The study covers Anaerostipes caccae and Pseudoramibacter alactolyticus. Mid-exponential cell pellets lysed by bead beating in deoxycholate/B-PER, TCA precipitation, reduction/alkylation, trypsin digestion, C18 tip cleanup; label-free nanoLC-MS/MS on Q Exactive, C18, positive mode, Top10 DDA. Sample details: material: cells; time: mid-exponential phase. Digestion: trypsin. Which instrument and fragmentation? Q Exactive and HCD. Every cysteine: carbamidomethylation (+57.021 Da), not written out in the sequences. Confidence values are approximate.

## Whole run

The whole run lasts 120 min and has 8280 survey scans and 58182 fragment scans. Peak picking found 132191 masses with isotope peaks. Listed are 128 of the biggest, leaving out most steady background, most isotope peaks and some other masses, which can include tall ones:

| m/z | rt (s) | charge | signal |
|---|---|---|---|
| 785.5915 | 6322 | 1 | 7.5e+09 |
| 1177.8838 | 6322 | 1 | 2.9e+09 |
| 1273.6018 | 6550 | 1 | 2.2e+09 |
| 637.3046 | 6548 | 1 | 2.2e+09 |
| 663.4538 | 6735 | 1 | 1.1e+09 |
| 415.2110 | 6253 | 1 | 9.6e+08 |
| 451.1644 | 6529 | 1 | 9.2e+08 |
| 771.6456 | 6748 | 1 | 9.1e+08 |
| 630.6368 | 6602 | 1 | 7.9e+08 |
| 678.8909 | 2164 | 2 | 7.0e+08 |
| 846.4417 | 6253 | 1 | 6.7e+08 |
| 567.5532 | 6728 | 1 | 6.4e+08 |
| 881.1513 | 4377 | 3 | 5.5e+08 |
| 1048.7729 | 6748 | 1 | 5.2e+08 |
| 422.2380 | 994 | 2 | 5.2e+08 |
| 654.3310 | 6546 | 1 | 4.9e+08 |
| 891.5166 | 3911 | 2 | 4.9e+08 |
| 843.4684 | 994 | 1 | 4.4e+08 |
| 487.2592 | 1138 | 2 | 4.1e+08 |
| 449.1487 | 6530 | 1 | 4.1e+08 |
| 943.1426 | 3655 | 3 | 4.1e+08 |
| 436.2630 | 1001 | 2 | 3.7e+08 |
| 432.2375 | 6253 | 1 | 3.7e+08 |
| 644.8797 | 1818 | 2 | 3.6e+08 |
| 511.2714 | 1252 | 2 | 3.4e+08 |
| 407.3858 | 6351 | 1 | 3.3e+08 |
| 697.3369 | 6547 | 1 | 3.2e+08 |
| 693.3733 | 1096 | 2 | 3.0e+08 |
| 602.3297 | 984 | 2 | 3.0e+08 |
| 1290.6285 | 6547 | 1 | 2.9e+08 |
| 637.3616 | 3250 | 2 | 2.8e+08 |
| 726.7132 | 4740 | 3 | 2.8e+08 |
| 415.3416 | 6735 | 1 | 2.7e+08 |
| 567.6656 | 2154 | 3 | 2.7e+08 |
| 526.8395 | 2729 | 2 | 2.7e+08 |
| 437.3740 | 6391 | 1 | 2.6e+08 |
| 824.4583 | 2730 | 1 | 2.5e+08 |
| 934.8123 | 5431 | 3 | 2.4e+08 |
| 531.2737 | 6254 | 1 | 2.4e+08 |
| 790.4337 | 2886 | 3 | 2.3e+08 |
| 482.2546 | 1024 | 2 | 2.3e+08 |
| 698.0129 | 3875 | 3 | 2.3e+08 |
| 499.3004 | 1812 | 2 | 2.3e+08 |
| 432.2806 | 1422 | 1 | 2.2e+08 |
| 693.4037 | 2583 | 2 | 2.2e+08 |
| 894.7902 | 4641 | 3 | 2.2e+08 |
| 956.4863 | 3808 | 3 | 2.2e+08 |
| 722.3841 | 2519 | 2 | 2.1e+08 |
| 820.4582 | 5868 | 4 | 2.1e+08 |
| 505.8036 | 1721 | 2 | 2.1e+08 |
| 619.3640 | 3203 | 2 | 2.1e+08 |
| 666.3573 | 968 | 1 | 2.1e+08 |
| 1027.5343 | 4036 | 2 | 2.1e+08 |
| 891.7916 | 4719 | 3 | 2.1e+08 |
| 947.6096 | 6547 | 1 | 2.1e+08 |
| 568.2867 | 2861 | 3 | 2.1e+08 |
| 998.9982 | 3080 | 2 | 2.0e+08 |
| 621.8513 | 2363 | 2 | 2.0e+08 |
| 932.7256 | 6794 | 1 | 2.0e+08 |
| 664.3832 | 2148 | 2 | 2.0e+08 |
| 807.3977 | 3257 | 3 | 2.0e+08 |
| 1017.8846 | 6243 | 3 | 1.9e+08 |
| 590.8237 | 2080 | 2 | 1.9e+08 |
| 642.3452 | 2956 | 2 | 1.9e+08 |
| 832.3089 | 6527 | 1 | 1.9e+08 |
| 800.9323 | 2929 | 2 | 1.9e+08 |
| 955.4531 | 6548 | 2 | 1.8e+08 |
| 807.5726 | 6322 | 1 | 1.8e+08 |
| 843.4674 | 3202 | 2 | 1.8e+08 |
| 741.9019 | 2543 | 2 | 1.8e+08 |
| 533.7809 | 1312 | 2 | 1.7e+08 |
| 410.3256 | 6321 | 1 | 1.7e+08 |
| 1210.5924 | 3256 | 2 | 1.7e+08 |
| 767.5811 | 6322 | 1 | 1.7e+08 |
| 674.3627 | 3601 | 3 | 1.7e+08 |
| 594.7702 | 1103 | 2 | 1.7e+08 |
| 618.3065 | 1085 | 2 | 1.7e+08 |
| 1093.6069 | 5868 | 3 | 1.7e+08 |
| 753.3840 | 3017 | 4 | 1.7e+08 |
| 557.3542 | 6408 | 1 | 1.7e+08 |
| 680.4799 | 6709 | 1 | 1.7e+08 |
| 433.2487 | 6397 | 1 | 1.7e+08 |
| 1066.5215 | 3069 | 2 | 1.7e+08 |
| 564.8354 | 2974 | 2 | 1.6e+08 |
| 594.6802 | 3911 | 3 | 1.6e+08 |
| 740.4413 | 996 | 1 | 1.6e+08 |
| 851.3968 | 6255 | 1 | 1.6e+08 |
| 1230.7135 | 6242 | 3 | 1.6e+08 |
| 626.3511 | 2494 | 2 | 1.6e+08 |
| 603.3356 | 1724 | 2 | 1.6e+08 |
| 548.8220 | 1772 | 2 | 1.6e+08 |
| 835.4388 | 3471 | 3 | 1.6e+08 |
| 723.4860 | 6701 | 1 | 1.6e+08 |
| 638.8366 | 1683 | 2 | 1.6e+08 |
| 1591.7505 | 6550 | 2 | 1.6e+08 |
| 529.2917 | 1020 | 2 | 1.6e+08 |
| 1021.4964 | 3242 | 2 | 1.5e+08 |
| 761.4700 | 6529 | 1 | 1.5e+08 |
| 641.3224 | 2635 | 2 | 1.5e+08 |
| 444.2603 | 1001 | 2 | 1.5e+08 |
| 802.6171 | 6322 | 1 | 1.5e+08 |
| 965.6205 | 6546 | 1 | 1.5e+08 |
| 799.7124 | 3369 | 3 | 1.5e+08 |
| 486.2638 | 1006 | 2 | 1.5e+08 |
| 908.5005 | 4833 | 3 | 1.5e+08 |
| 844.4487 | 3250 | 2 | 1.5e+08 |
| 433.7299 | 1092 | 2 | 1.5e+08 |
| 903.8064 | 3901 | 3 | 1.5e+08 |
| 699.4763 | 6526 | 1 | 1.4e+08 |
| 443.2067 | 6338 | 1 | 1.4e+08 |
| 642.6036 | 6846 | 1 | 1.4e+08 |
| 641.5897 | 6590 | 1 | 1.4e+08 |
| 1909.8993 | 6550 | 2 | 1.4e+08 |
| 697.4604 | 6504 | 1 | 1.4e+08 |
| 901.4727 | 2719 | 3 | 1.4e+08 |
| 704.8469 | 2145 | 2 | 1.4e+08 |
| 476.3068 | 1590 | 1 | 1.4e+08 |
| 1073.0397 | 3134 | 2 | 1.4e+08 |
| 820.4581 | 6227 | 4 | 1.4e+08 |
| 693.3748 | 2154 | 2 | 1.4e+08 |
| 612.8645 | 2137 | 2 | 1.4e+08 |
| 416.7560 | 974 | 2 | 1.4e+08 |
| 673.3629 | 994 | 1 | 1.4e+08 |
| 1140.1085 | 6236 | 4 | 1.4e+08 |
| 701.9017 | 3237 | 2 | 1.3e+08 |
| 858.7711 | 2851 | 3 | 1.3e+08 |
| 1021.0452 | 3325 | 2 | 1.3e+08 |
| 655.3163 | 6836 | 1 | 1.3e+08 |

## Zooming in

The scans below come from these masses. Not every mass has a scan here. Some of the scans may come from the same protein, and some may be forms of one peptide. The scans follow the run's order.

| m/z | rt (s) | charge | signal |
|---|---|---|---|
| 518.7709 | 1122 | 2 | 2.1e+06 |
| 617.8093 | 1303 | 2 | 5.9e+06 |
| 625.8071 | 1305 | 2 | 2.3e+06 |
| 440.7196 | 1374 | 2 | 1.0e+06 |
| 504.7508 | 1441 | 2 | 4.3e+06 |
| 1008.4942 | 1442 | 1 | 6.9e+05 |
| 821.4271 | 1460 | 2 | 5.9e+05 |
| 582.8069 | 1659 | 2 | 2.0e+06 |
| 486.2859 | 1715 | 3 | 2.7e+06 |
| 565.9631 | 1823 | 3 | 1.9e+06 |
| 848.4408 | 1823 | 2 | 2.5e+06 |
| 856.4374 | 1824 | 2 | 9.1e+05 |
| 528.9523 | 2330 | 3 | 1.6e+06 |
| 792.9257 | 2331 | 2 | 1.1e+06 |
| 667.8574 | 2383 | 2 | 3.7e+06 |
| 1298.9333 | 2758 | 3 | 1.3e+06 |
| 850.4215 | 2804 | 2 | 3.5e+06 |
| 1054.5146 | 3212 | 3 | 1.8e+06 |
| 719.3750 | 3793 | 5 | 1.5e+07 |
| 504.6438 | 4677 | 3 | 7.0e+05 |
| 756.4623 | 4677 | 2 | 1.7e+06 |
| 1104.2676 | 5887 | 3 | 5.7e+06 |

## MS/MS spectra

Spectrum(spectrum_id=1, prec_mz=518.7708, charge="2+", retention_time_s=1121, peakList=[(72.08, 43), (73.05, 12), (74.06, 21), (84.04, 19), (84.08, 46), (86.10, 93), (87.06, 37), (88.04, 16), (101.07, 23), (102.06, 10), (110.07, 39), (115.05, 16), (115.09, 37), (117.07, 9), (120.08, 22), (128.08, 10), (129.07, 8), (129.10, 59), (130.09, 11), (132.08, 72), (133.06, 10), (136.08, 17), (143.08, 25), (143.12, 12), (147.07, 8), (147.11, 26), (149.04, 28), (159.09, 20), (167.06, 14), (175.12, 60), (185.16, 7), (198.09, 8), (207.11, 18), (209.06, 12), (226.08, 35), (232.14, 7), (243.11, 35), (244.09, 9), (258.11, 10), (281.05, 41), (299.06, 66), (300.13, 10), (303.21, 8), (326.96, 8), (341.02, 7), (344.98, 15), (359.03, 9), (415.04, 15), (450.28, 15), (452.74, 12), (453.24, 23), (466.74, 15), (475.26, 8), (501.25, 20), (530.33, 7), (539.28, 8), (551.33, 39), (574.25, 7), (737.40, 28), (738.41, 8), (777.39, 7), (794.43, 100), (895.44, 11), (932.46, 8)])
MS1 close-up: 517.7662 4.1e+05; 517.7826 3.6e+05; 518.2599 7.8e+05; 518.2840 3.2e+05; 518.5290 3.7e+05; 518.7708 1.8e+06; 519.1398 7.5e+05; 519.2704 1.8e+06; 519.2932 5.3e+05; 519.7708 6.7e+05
Identified fragments: {"y1 +R": 175.12, "y2 +K": 303.21, "y3 +F": 450.28, "y4 +T": 551.33, "y6 +GW": 794.43, "b2 +NQ": 243.11, "b3 +G": 300.13, "y7-H2O++": 452.74, "y7-NH3++": 453.24, "b2-NH3": 226.08, "a1": 87.06, "imm(T)": 74.06, "imm(Q-NH3)": 84.04, "imm(K-NH3)": 84.08, "imm(Q)": 101.07, "imm(F)": 120.08, "imm(W)": 159.09}
Potential peptides:
1. NQGWTFKR - 99%
Protein: Glycosyl hydrolase family 25 (HMP0721_0693, E6MFB0)

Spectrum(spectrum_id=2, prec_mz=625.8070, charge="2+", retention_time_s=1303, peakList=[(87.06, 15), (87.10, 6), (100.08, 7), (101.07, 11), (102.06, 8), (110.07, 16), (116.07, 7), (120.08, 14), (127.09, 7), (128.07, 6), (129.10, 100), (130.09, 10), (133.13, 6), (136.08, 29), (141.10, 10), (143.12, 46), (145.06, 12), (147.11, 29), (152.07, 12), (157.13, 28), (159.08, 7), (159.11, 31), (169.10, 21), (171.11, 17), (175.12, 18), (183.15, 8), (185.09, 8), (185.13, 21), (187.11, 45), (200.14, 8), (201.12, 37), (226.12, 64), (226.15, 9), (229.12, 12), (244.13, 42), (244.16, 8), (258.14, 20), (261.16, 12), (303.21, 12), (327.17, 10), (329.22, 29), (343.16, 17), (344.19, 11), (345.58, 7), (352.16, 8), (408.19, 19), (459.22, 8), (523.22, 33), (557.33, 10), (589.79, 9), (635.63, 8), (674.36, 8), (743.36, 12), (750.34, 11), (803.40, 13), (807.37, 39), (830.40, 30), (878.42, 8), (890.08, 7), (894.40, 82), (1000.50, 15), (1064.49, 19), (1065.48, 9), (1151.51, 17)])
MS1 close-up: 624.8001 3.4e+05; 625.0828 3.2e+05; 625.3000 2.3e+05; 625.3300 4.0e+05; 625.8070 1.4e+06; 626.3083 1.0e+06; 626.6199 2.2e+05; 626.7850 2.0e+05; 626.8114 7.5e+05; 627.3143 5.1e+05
Identified fragments: {"y1 +K": 147.11, "y2 +N": 261.16, "y3 +M(ox)": 408.19, "y4 +D": 523.22, "y6 +NI": 750.34, "y7 +G": 807.37, "y8 +S": 894.40, "y10 +GL": 1064.49, "y11 +S": 1151.51, "b2 +VS": 187.11, "b3 +G": 244.13, "y1-H2O": 129.10, "y1-NH3": 130.09, "y3-CH4SO": 344.19, "y4-CH4SO": 459.22, "y7-CH4SO": 743.36, "y8-CH4SO": 830.40, "y10-CH4SO": 1000.50, "b2-H2O": 169.10, "b3-H2O": 226.12, "a2": 159.11, "internal SGL": 258.14, "internal NID": 343.16, "imm(N)": 87.06}
Potential peptides:
1. VSGLSGNIDM(ox)NK - 99%
Protein: Glycosyl hydrolase family 25 (HMP0721_0693, E6MFB0)

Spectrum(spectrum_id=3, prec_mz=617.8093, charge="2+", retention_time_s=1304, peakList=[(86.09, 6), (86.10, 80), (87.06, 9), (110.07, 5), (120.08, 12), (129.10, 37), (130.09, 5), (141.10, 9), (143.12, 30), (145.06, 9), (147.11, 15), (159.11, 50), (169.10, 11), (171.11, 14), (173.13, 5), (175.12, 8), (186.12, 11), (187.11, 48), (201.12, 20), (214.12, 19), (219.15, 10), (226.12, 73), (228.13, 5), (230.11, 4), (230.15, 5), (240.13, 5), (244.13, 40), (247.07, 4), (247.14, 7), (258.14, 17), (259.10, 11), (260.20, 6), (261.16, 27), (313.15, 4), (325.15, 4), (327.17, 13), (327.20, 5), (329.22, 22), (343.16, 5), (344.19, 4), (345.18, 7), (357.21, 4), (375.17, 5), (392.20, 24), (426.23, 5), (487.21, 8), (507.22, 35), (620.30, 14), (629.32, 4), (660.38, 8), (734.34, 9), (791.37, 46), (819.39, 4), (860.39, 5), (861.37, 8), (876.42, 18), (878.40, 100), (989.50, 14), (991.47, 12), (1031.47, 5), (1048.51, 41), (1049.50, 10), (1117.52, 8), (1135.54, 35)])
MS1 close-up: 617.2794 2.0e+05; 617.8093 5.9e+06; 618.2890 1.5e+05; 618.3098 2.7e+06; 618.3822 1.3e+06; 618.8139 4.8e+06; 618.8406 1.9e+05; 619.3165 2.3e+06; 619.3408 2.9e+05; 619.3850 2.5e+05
Against scan 2, this peptide measures about 16.00 Da lighter. Recurring here: scan 2's b2, b3, y1 and y2. Shifted by that mass: that scan's y3 to 392.20, y4 to 507.22, y6 to 734.34, y7 to 791.37, y8 to 878.40.
Identified fragments: {"y1 +K": 147.11, "y2 +N": 261.16, "y3 +M": 392.20, "y4 +D": 507.22, "y5 +I": 620.30, "y6 +N": 734.34, "y7 +G": 791.37, "y8 +S": 878.40, "y10 +GL": 1048.51, "y11 +S": 1135.54, "b2 +VS": 187.11, "b3 +G": 244.13, "b4 +L": 357.21, "y1-H2O": 129.10, "y1-NH3": 130.09, "y3-NH3": 375.17, "y8-H2O": 860.39, "y8-NH3": 861.37, "y11-H2O": 1117.52, "b2-H2O": 169.10, "b3-H2O": 226.12, "b5-H2O": 426.23, "a2": 159.11, "a4": 329.22, "internal GL-CO": 143.12, "internal SG": 145.06, "internal GL": 171.11, "internal LS-CO": 173.13, "internal LS": 201.12, "internal NI": 228.13, "internal SGL-H2O": 240.13, "internal DM": 247.07, "internal SGL": 258.14, "internal SGN": 259.10, "internal NID": 343.16, "internal SGLS": 345.18, "imm(L/I)": 86.10, "imm(N)": 87.06}
Potential peptides:
1. VSGLSGNIDMNK - 99%
Protein: Glycosyl hydrolase family 25 (HMP0721_0693, E6MFB0)

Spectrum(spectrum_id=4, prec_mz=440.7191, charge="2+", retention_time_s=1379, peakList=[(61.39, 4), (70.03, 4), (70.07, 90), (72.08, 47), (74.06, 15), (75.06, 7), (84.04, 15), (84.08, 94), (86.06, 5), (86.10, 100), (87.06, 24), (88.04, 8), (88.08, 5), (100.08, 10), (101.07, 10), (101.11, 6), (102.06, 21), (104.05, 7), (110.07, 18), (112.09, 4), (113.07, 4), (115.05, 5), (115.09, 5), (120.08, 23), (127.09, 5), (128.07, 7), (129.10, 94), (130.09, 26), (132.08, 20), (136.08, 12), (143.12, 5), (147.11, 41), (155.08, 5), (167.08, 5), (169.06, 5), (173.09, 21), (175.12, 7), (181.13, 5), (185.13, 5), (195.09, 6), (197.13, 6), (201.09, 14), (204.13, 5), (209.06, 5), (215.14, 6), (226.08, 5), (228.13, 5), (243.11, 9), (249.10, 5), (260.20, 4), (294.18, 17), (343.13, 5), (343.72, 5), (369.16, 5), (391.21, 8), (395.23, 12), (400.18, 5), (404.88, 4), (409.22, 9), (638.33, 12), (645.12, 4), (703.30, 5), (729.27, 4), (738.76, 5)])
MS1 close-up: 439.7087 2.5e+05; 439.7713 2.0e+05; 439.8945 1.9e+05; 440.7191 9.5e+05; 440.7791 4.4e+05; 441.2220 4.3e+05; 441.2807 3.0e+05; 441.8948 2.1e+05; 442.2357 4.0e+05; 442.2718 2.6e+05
Compared with scan 1, the neutral mass is about 156.10 Da lighter. Shared peaks include that scan's b2. Shifted by that mass: that scan's y2 to 147.11 (y1 here), y3 to 294.18 (y2 here), y4 to 395.23 (y3 here), y6 to 638.33 (y5 here).
Identified fragments: {"y1 +K": 147.11, "y2 +F": 294.18, "y3 +T": 395.23, "y5 +GW": 638.33, "b2 +NQ": 243.11, "y1-H2O": 129.10, "y1-NH3": 130.09, "b2-NH3": 226.08, "a1": 87.06, "imm(T)": 74.06, "imm(Q-NH3)": 84.04, "imm(K-NH3)": 84.08, "imm(Q)": 101.07, "imm(K)": 101.11, "imm(F)": 120.08}
Potential peptides:
1. NQGWTFK - 60%
2. another sequence or form - 40%
Protein: Glycosyl hydrolase family 25 (HMP0721_0693, E6MFB0), if the peptide is right

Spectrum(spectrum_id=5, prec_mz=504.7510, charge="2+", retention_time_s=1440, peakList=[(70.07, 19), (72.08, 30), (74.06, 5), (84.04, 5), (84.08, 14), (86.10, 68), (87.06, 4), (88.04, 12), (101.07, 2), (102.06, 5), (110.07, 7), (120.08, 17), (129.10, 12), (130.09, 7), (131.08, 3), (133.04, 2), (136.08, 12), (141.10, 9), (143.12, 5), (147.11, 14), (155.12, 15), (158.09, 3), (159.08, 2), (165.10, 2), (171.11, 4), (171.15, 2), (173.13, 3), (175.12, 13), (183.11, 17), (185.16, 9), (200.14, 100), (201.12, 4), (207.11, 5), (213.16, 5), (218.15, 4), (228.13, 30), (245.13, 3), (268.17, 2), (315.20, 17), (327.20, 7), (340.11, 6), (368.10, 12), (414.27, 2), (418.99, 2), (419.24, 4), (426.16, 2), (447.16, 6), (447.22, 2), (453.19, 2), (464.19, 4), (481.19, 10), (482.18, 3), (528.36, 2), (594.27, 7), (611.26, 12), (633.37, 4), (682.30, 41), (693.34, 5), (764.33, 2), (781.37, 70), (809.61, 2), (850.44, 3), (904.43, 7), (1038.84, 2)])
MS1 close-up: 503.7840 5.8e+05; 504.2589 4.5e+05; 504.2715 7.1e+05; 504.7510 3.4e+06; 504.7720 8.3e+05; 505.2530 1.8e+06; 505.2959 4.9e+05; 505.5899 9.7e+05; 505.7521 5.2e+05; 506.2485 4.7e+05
Identified fragments: {"y1 +R": 175.12, "y3 +CE": 464.19, "y4 +F": 611.26, "y5 +A": 682.30, "y6 +V": 781.37, "b2 +NI": 228.13, "b3 +V": 327.20, "y1-NH3": 158.09, "y3-NH3": 447.16, "y6-NH3": 764.33, "a1": 87.06, "a2": 200.14, "internal VA-CO": 143.12, "internal VA": 171.11, "internal IV-CO": 185.16, "internal IV": 213.16, "imm(V)": 72.08, "imm(E-H2O)": 84.04, "imm(L/I)": 86.10, "imm(E)": 102.06, "imm(F)": 120.08, "imm(C(cam))": 133.04}
Potential peptides:
1. NIVAFCER - 95%
Protein: Glycosyl hydrolase family 25 (HMP0721_0693, E6MFB0)

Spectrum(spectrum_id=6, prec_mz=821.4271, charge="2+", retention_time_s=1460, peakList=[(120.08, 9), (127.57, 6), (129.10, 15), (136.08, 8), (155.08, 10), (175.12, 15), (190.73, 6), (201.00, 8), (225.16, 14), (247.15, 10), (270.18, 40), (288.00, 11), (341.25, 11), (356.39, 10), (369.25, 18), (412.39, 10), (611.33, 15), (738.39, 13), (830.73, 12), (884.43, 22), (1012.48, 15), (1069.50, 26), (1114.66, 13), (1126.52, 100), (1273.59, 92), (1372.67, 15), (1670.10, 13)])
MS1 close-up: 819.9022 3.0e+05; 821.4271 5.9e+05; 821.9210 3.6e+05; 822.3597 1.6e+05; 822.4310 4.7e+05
Identified fragments: {"y1 +R": 175.12, "y5": 611.33, "y8 +SGE": 884.43, "y9 +Q": 1012.48, "y10 +G": 1069.50, "y11 +G": 1126.52, "y12 +F": 1273.59, "y13 +V": 1372.67, "b3 +LGV": 270.18, "b4 +V": 369.25, "a4": 341.25, "internal VF": 247.15, "imm(F)": 120.08}
Potential peptides:
1. LGVVFGGQSGEHEVAR - 90%
Protein: D-alanine--D-alanine ligase (ddl, E6MIC9)

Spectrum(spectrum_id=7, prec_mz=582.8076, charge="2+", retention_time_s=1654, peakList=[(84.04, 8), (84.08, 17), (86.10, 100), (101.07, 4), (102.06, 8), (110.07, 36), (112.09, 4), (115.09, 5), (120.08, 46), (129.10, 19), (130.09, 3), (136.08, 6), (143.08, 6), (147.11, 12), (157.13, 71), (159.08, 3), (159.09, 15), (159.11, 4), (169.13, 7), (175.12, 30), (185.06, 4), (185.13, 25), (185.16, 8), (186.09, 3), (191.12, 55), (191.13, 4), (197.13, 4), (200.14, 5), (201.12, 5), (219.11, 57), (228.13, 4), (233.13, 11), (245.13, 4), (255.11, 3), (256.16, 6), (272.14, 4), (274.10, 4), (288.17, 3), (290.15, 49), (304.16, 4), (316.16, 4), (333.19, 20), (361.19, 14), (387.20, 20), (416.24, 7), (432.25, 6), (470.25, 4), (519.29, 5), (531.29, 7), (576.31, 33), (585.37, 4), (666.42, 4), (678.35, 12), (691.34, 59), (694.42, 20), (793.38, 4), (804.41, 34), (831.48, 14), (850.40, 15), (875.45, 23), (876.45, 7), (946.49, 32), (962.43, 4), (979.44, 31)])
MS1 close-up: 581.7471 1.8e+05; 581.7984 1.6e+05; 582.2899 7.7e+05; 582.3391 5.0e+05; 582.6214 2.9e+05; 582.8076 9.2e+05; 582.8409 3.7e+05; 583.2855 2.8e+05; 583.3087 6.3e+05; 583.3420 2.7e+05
Identified fragments: {"y1 +R": 175.12, "y4 +GLS": 432.25, "y5 +S": 519.29, "y6 +G": 576.31, "y7 +D": 691.34, "y8 +I": 804.41, "y9 +A": 875.45, "y10 +A": 946.49, "b2 +AF": 219.11, "b3 +A": 290.15, "b4 +A": 361.19, "y2-NH3": 245.13, "b3-H2O": 272.14, "a2": 191.12, "a4": 333.19, "internal AA-CO": 115.09, "internal AA": 143.08, "internal AI-CO": 157.13, "internal AI": 185.13, "internal LS": 201.12, "internal AAI": 256.16, "imm(L/I)": 86.10, "imm(R-NH3)": 112.09, "imm(F)": 120.08}
Potential peptides:
1. AFAAIDGSGLSR - 99%
Protein: D-alanine--D-alanine ligase (ddl, E6MIC9)

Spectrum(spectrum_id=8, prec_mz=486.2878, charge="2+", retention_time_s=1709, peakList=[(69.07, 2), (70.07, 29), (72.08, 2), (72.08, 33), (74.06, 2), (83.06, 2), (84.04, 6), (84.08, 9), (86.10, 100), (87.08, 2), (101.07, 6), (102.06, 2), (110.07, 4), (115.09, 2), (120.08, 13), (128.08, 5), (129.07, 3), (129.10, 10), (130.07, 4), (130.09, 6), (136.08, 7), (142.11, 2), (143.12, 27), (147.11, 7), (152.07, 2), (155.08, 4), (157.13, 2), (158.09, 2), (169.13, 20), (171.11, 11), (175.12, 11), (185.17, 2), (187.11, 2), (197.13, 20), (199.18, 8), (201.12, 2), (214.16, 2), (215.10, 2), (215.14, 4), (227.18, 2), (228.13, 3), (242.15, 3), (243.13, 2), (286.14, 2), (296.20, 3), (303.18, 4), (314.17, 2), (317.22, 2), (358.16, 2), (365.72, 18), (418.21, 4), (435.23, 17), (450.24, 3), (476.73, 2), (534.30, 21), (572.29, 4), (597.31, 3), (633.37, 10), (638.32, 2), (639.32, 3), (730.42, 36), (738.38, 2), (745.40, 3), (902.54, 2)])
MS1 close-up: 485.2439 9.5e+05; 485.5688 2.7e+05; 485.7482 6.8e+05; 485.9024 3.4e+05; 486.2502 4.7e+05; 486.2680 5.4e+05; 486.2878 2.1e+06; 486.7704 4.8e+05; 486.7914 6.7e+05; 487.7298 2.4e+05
Identified fragments: {"y1 +R": 175.12, "y3 +PY": 435.23, "y4 +V": 534.30, "y5 +V": 633.37, "y6 +P": 730.42, "y6++": 365.72, "b2 +AG": 129.07, "b3 +I": 242.15, "y1-NH3": 158.09, "y3-NH3": 418.21, "a2": 101.07, "a3": 214.16, "internal GI-CO": 143.12, "internal PV-CO": 169.13, "internal GI": 171.11, "internal PV": 197.13, "internal PVV": 296.20, "imm(P)": 70.07, "imm(V)": 72.08, "imm(L/I)": 86.10, "imm(Y)": 136.08}
Potential peptides:
1. AGIPVVPYR - 90%
Protein: D-alanine--D-alanine ligase (ddl, E6MIC9)

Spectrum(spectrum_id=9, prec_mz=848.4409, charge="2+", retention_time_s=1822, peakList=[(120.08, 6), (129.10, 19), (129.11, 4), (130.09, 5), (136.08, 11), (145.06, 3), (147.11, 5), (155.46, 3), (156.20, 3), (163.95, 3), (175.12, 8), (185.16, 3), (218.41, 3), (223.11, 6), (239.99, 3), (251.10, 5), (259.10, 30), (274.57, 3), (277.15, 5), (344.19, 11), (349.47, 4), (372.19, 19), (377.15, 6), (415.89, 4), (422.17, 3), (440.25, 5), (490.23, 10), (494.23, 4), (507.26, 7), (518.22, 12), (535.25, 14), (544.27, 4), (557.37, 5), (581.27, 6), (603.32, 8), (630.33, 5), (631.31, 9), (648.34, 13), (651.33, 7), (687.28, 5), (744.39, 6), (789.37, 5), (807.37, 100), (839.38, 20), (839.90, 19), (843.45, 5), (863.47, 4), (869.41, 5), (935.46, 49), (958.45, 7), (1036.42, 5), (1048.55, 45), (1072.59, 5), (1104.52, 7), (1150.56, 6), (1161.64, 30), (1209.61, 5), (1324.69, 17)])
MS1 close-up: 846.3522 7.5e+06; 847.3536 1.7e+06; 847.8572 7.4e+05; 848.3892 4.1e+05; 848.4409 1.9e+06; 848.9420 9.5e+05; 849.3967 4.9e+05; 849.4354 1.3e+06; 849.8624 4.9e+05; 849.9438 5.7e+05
Identified fragments: {"y1 +R": 175.12, "y4 +SMT": 494.23, "y5 +S": 581.27, "y7 +PE": 807.37, "y8 +K": 935.46, "y9 +L": 1048.55, "y10 +L": 1161.64, "y11 +Y": 1324.69, "b2 +SG": 145.06, "b3 +N": 259.10, "b4 +L": 372.19, "b5 +Y": 535.25, "b6 +L": 648.34, "b5-NH3": 518.22, "b6-NH3": 631.31, "b7-NH3": 744.39, "a4": 344.19, "a5": 507.26, "internal LY": 277.15, "imm(Y)": 136.08}
Potential peptides:
1. SGNLYLLKPESSMTR - 99%
Protein: Glycosyl hydrolase family 25 (HMP0721_0693, E6MFB0)

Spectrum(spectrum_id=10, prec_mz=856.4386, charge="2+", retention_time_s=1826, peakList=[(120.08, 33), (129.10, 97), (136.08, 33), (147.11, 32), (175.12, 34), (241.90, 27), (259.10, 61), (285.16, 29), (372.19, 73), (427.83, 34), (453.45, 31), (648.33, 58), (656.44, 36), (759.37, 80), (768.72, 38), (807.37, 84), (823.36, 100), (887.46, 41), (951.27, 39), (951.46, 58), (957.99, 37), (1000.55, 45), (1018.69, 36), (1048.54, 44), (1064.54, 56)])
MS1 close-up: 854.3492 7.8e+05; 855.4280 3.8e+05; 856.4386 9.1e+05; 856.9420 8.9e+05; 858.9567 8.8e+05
Relative to scan 9, the neutral mass is about 16.00 Da heavier. Shared peaks include that scan's b3, b4, b6 and y1. Shifted by that mass: that scan's y7 to 823.36, y8 to 951.46, y9 to 1064.54.
Identified fragments: {"y1 +R": 175.12, "y7": 823.36, "y8 +K": 951.46, "y9 +L": 1064.54, "b3 +SGN": 259.10, "b4 +L": 372.19, "b6 +YL": 648.33, "internal GNL": 285.16, "imm(Y)": 136.08}
Potential peptides:
1. SGNLYLLKPESSM(ox)TR - 90%
Protein: Glycosyl hydrolase family 25 (HMP0721_0693, E6MFB0)

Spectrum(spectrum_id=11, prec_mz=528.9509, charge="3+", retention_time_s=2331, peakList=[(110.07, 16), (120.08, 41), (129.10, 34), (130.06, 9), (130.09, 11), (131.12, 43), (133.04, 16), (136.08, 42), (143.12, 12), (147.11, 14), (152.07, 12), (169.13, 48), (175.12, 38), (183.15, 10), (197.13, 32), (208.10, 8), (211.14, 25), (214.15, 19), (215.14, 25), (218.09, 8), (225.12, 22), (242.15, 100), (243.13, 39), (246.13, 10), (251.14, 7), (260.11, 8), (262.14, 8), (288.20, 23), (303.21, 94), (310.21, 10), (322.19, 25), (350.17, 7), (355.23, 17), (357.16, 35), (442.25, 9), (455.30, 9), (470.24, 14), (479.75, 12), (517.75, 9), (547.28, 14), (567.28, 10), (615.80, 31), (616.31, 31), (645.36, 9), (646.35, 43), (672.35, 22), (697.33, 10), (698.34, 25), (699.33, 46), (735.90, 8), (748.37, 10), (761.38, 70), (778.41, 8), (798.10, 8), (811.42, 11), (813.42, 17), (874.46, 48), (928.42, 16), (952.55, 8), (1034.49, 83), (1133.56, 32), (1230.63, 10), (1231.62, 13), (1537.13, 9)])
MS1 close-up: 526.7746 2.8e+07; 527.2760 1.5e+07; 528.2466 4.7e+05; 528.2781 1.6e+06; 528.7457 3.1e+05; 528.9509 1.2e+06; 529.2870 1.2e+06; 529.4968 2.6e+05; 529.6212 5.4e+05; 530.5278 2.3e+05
Identified fragments: {"y1 +R": 175.12, "y2 +K": 303.21, "y4 +ED": 547.28, "y5 +V": 646.35, "y6 +D": 761.38, "y7 +I": 874.46, "y8 +C": 1034.49, "y8++": 517.75, "y9 +V": 1133.56, "y9++": 567.28, "y10++ +P": 615.80, "y11++ +L": 672.35, "b2 +LQ": 242.15, "b3 +L": 355.23, "b2-NH3": 225.12, "a2": 214.15, "internal PV-CO": 169.13, "internal LP-CO": 183.15, "internal PV": 197.13, "internal LP": 211.14, "internal VC": 260.11, "internal LPV": 310.21, "internal PVC": 357.16, "internal LPVC": 470.24, "imm(C(cam))": 133.04, "y10++ 13C": 616.31}
Potential peptides:
1. LQLPVCIDVEDKR - 99%
Protein: Glycosyl hydrolase family 25 (HMP0721_0693, E6MFB0)

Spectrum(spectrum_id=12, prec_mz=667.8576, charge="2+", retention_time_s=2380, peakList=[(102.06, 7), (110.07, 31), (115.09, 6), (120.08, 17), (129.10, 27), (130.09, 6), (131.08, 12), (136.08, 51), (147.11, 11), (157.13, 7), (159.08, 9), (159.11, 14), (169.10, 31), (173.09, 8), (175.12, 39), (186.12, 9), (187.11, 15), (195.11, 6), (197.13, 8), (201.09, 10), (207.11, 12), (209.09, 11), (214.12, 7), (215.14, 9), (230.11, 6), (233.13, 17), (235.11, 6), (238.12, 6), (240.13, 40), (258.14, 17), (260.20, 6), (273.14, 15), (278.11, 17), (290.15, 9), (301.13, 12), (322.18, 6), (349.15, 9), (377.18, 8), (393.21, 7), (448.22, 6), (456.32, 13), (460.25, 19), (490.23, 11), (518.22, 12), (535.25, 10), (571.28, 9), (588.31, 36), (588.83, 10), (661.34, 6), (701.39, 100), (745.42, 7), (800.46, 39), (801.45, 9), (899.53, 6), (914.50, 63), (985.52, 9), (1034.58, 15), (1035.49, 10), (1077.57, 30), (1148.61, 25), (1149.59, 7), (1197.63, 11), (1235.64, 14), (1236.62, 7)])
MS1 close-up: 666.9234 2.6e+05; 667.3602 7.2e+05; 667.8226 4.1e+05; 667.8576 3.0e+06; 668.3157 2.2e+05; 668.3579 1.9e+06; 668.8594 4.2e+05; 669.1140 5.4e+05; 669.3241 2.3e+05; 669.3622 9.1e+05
Identified fragments: {"y1 +R": 175.12, "y2 +D": 290.15, "y4 +AV": 460.25, "y5 +Q": 588.31, "y6 +L": 701.39, "y7 +V": 800.46, "y8 +N": 914.50, "y9 +Y": 1077.57, "y10 +A": 1148.61, "y11 +S": 1235.64, "b2 +VS": 187.11, "b3 +A": 258.14, "b5 +YN": 535.25, "y5-NH3": 571.28, "b2-H2O": 169.10, "b3-H2O": 240.13, "b5-NH3": 518.22, "a2": 159.11, "internal SA-CO": 131.08, "internal SA": 159.08, "internal NV-CO": 186.12, "internal AY-CO": 207.11, "internal NV": 214.12, "internal AY": 235.11, "internal YN": 278.11, "internal AYN": 349.15, "internal YNV": 377.18, "internal AYNV": 448.22, "imm(Y)": 136.08}
Potential peptides:
1. VSAYNVLQAVDR - 99%
Protein: D-alanine--D-alanine ligase (ddl, E6MIC9)

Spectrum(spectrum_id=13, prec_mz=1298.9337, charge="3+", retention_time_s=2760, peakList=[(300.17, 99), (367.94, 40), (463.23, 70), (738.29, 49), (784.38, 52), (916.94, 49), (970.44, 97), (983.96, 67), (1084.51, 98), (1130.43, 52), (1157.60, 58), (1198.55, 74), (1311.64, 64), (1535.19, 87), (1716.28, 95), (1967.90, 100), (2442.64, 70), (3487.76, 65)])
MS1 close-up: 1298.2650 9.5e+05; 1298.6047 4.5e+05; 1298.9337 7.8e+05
Identified fragments: {"y8": 970.44, "y10 +DI": 1198.55, "y11 +I": 1311.64, "y17": 1967.90, "y26++": 1535.19, "y29++ +AQY": 1716.28, "b2 +IW": 300.17, "b3 +Y": 463.23}
Potential peptides:
1. IWYAQYPYHWSESSKPSYGN(deam)HIDIWQYSSSGR picked at isotope +1 - 55%
2. IWYAQYPYHWSESSKPSYGNHIDIWQYSSSGR picked at isotope +2 - 5%
3. another sequence or form - 40%
Protein: Glycosyl hydrolase family 25 (HMP0721_0693, E6MFB0), if the peptide is right

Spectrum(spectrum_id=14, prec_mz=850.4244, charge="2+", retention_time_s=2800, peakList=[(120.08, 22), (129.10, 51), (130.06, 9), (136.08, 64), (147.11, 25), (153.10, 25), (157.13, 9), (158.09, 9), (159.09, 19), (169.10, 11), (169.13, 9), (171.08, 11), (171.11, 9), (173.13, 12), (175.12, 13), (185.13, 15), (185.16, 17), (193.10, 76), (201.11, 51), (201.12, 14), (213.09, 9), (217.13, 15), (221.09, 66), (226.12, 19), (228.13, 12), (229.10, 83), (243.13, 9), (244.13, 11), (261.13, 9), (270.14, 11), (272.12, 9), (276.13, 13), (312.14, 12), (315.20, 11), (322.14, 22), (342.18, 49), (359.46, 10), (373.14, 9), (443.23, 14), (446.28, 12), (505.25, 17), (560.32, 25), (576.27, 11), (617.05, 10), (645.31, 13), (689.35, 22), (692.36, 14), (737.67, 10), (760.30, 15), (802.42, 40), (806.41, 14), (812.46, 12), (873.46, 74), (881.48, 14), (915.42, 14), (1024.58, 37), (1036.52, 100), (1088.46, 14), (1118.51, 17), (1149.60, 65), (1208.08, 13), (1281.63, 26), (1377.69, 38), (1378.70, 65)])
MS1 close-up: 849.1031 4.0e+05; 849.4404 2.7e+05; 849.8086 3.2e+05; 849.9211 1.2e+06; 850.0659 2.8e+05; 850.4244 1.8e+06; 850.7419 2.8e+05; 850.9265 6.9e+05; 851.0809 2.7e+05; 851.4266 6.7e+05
Identified fragments: {"y1 +K": 147.11, "y3 +WL": 446.28, "y4 +N": 560.32, "y6 +NQ": 802.42, "y7 +A": 873.46, "y8 +Y": 1036.52, "y9 +L": 1149.60, "y11 +PM": 1377.69, "y11++": 689.35, "b2 +GY": 221.09, "b3 +T": 322.14, "y1-H2O": 129.10, "b6-H2O": 645.31, "a2": 193.10, "internal PM-CO": 201.11, "internal PM": 229.10, "internal PML": 342.18, "internal TPML": 443.23, "internal PMLY": 505.25, "imm(Y)": 136.08, "imm(W)": 159.09, "y11 13C": 1378.70}
Potential peptides:
1. GYTPMLYANQNWLK picked at isotope +1 - 99%
Protein: Glycosyl hydrolase family 25 (HMP0721_0693, E6MFB0)

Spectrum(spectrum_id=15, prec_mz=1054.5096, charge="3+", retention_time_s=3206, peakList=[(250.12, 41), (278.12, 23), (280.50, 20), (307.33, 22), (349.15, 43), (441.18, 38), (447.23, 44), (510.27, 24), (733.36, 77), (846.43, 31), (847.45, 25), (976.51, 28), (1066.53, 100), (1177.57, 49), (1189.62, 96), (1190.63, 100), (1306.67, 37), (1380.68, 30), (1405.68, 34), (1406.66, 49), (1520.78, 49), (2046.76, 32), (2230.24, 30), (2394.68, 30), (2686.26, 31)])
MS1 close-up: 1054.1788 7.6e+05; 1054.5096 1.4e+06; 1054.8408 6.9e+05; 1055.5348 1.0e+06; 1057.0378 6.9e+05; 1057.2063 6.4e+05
Identified fragments: {"y3 +NWK": 447.23, "y6 +SQA": 733.36, "y7 +I": 846.43, "y9 +GY": 1066.53, "y11 +WQ": 1380.68, "b3 +NSF": 349.15, "y10-NH3": 1177.57}
Potential peptides:
1. NSFGSTVSIGDKGVDVSEWQGYISQANWK picked at isotope +2 - 60%
2. another sequence or form - 40%
Protein: Glycosyl hydrolase family 25 (HMP0721_0693, E6MFB0), if the peptide is right

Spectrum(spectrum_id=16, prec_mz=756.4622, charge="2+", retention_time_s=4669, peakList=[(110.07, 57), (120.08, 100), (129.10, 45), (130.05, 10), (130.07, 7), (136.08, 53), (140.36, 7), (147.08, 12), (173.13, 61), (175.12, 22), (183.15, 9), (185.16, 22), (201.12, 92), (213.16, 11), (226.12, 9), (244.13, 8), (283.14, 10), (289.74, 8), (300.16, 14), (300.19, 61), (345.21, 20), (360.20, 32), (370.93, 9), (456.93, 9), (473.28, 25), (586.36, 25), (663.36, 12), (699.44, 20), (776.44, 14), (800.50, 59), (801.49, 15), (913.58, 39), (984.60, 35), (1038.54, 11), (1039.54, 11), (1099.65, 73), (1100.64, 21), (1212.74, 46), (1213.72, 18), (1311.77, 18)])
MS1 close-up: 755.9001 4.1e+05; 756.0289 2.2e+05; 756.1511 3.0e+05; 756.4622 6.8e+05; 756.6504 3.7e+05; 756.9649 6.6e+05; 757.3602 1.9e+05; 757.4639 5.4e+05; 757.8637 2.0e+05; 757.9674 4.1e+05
Identified fragments: {"y1 +R": 175.12, "y3 +GQ": 360.20, "y4 +L": 473.28, "y5 +I": 586.36, "y6 +L": 699.44, "y7 +T": 800.50, "y8 +L": 913.58, "y10 +DA": 1099.65, "y11 +I": 1212.74, "b2 +SI": 201.12, "b3 +V": 300.19, "a2": 173.13, "internal IV-CO": 185.16, "internal IV": 213.16}
Potential peptides:
1. SIVIDALTLILGQR - 99%
Protein: DNA repair protein RecN (recN, E6MGG5)

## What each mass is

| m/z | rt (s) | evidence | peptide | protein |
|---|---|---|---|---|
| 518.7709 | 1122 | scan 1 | NQGWTFKR | Glycosyl hydrolase family 25 (E6MFB0) |
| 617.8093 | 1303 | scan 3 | VSGLSGNIDMNK | Glycosyl hydrolase family 25 (E6MFB0) |
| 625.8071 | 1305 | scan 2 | VSGLSGNIDM(ox)NK | Glycosyl hydrolase family 25 (E6MFB0) |
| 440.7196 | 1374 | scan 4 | NQGWTFK (uncertain) | Glycosyl hydrolase family 25 (E6MFB0), if the peptide is right |
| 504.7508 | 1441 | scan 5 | NIVAFCER | Glycosyl hydrolase family 25 (E6MFB0) |
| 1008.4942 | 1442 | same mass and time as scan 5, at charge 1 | NIVAFCER | Glycosyl hydrolase family 25 (E6MFB0) |
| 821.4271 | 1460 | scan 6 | LGVVFGGQSGEHEVAR | ddl |
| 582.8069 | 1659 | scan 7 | AFAAIDGSGLSR | ddl |
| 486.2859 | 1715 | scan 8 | AGIPVVPYR | ddl |
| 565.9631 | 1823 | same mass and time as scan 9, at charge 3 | SGNLYLLKPESSMTR | Glycosyl hydrolase family 25 (E6MFB0) |
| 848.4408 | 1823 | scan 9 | SGNLYLLKPESSMTR | Glycosyl hydrolase family 25 (E6MFB0) |
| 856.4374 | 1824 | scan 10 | SGNLYLLKPESSM(ox)TR | Glycosyl hydrolase family 25 (E6MFB0) |
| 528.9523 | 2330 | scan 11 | LQLPVCIDVEDKR | Glycosyl hydrolase family 25 (E6MFB0) |
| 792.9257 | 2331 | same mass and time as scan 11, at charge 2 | LQLPVCIDVEDKR | Glycosyl hydrolase family 25 (E6MFB0) |
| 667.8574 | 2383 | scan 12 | VSAYNVLQAVDR | ddl |
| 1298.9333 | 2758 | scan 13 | IWYAQYPYHWSESSKPSYGN(deam)HIDIWQYSSSGR picked at isotope +1 (uncertain) | Glycosyl hydrolase family 25 (E6MFB0), if the peptide is right |
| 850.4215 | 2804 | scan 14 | GYTPMLYANQNWLK picked at isotope +1 | Glycosyl hydrolase family 25 (E6MFB0) |
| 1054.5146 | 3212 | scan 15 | NSFGSTVSIGDKGVDVSEWQGYISQANWK picked at isotope +2 (uncertain) | Glycosyl hydrolase family 25 (E6MFB0), if the peptide is right |
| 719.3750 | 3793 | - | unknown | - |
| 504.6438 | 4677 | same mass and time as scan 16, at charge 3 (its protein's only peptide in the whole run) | SIVIDALTLILGQR | recN (rests on one peptide) |
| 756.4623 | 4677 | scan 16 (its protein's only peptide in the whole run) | SIVIDALTLILGQR | recN (rests on one peptide) |
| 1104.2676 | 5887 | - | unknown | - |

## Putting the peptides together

- Scans 1, 2, 3, 5, 9, 10, 11 and 14: 6 peptides of Glycosyl hydrolase family 25 (HMP0721_0693, E6MFB0). These scans cover residues 472-479, 528-542, 678-690, 702-709, 714-727 and 772-783 of its 788 residues. Scans 4, 13 and 15 may belong here too.
- Scans 6, 7, 8 and 12: 4 peptides of D-alanine--D-alanine ligase (ddl, E6MIC9). These scans cover residues 7-34, 139-147 and 280-291 of its 353 residues.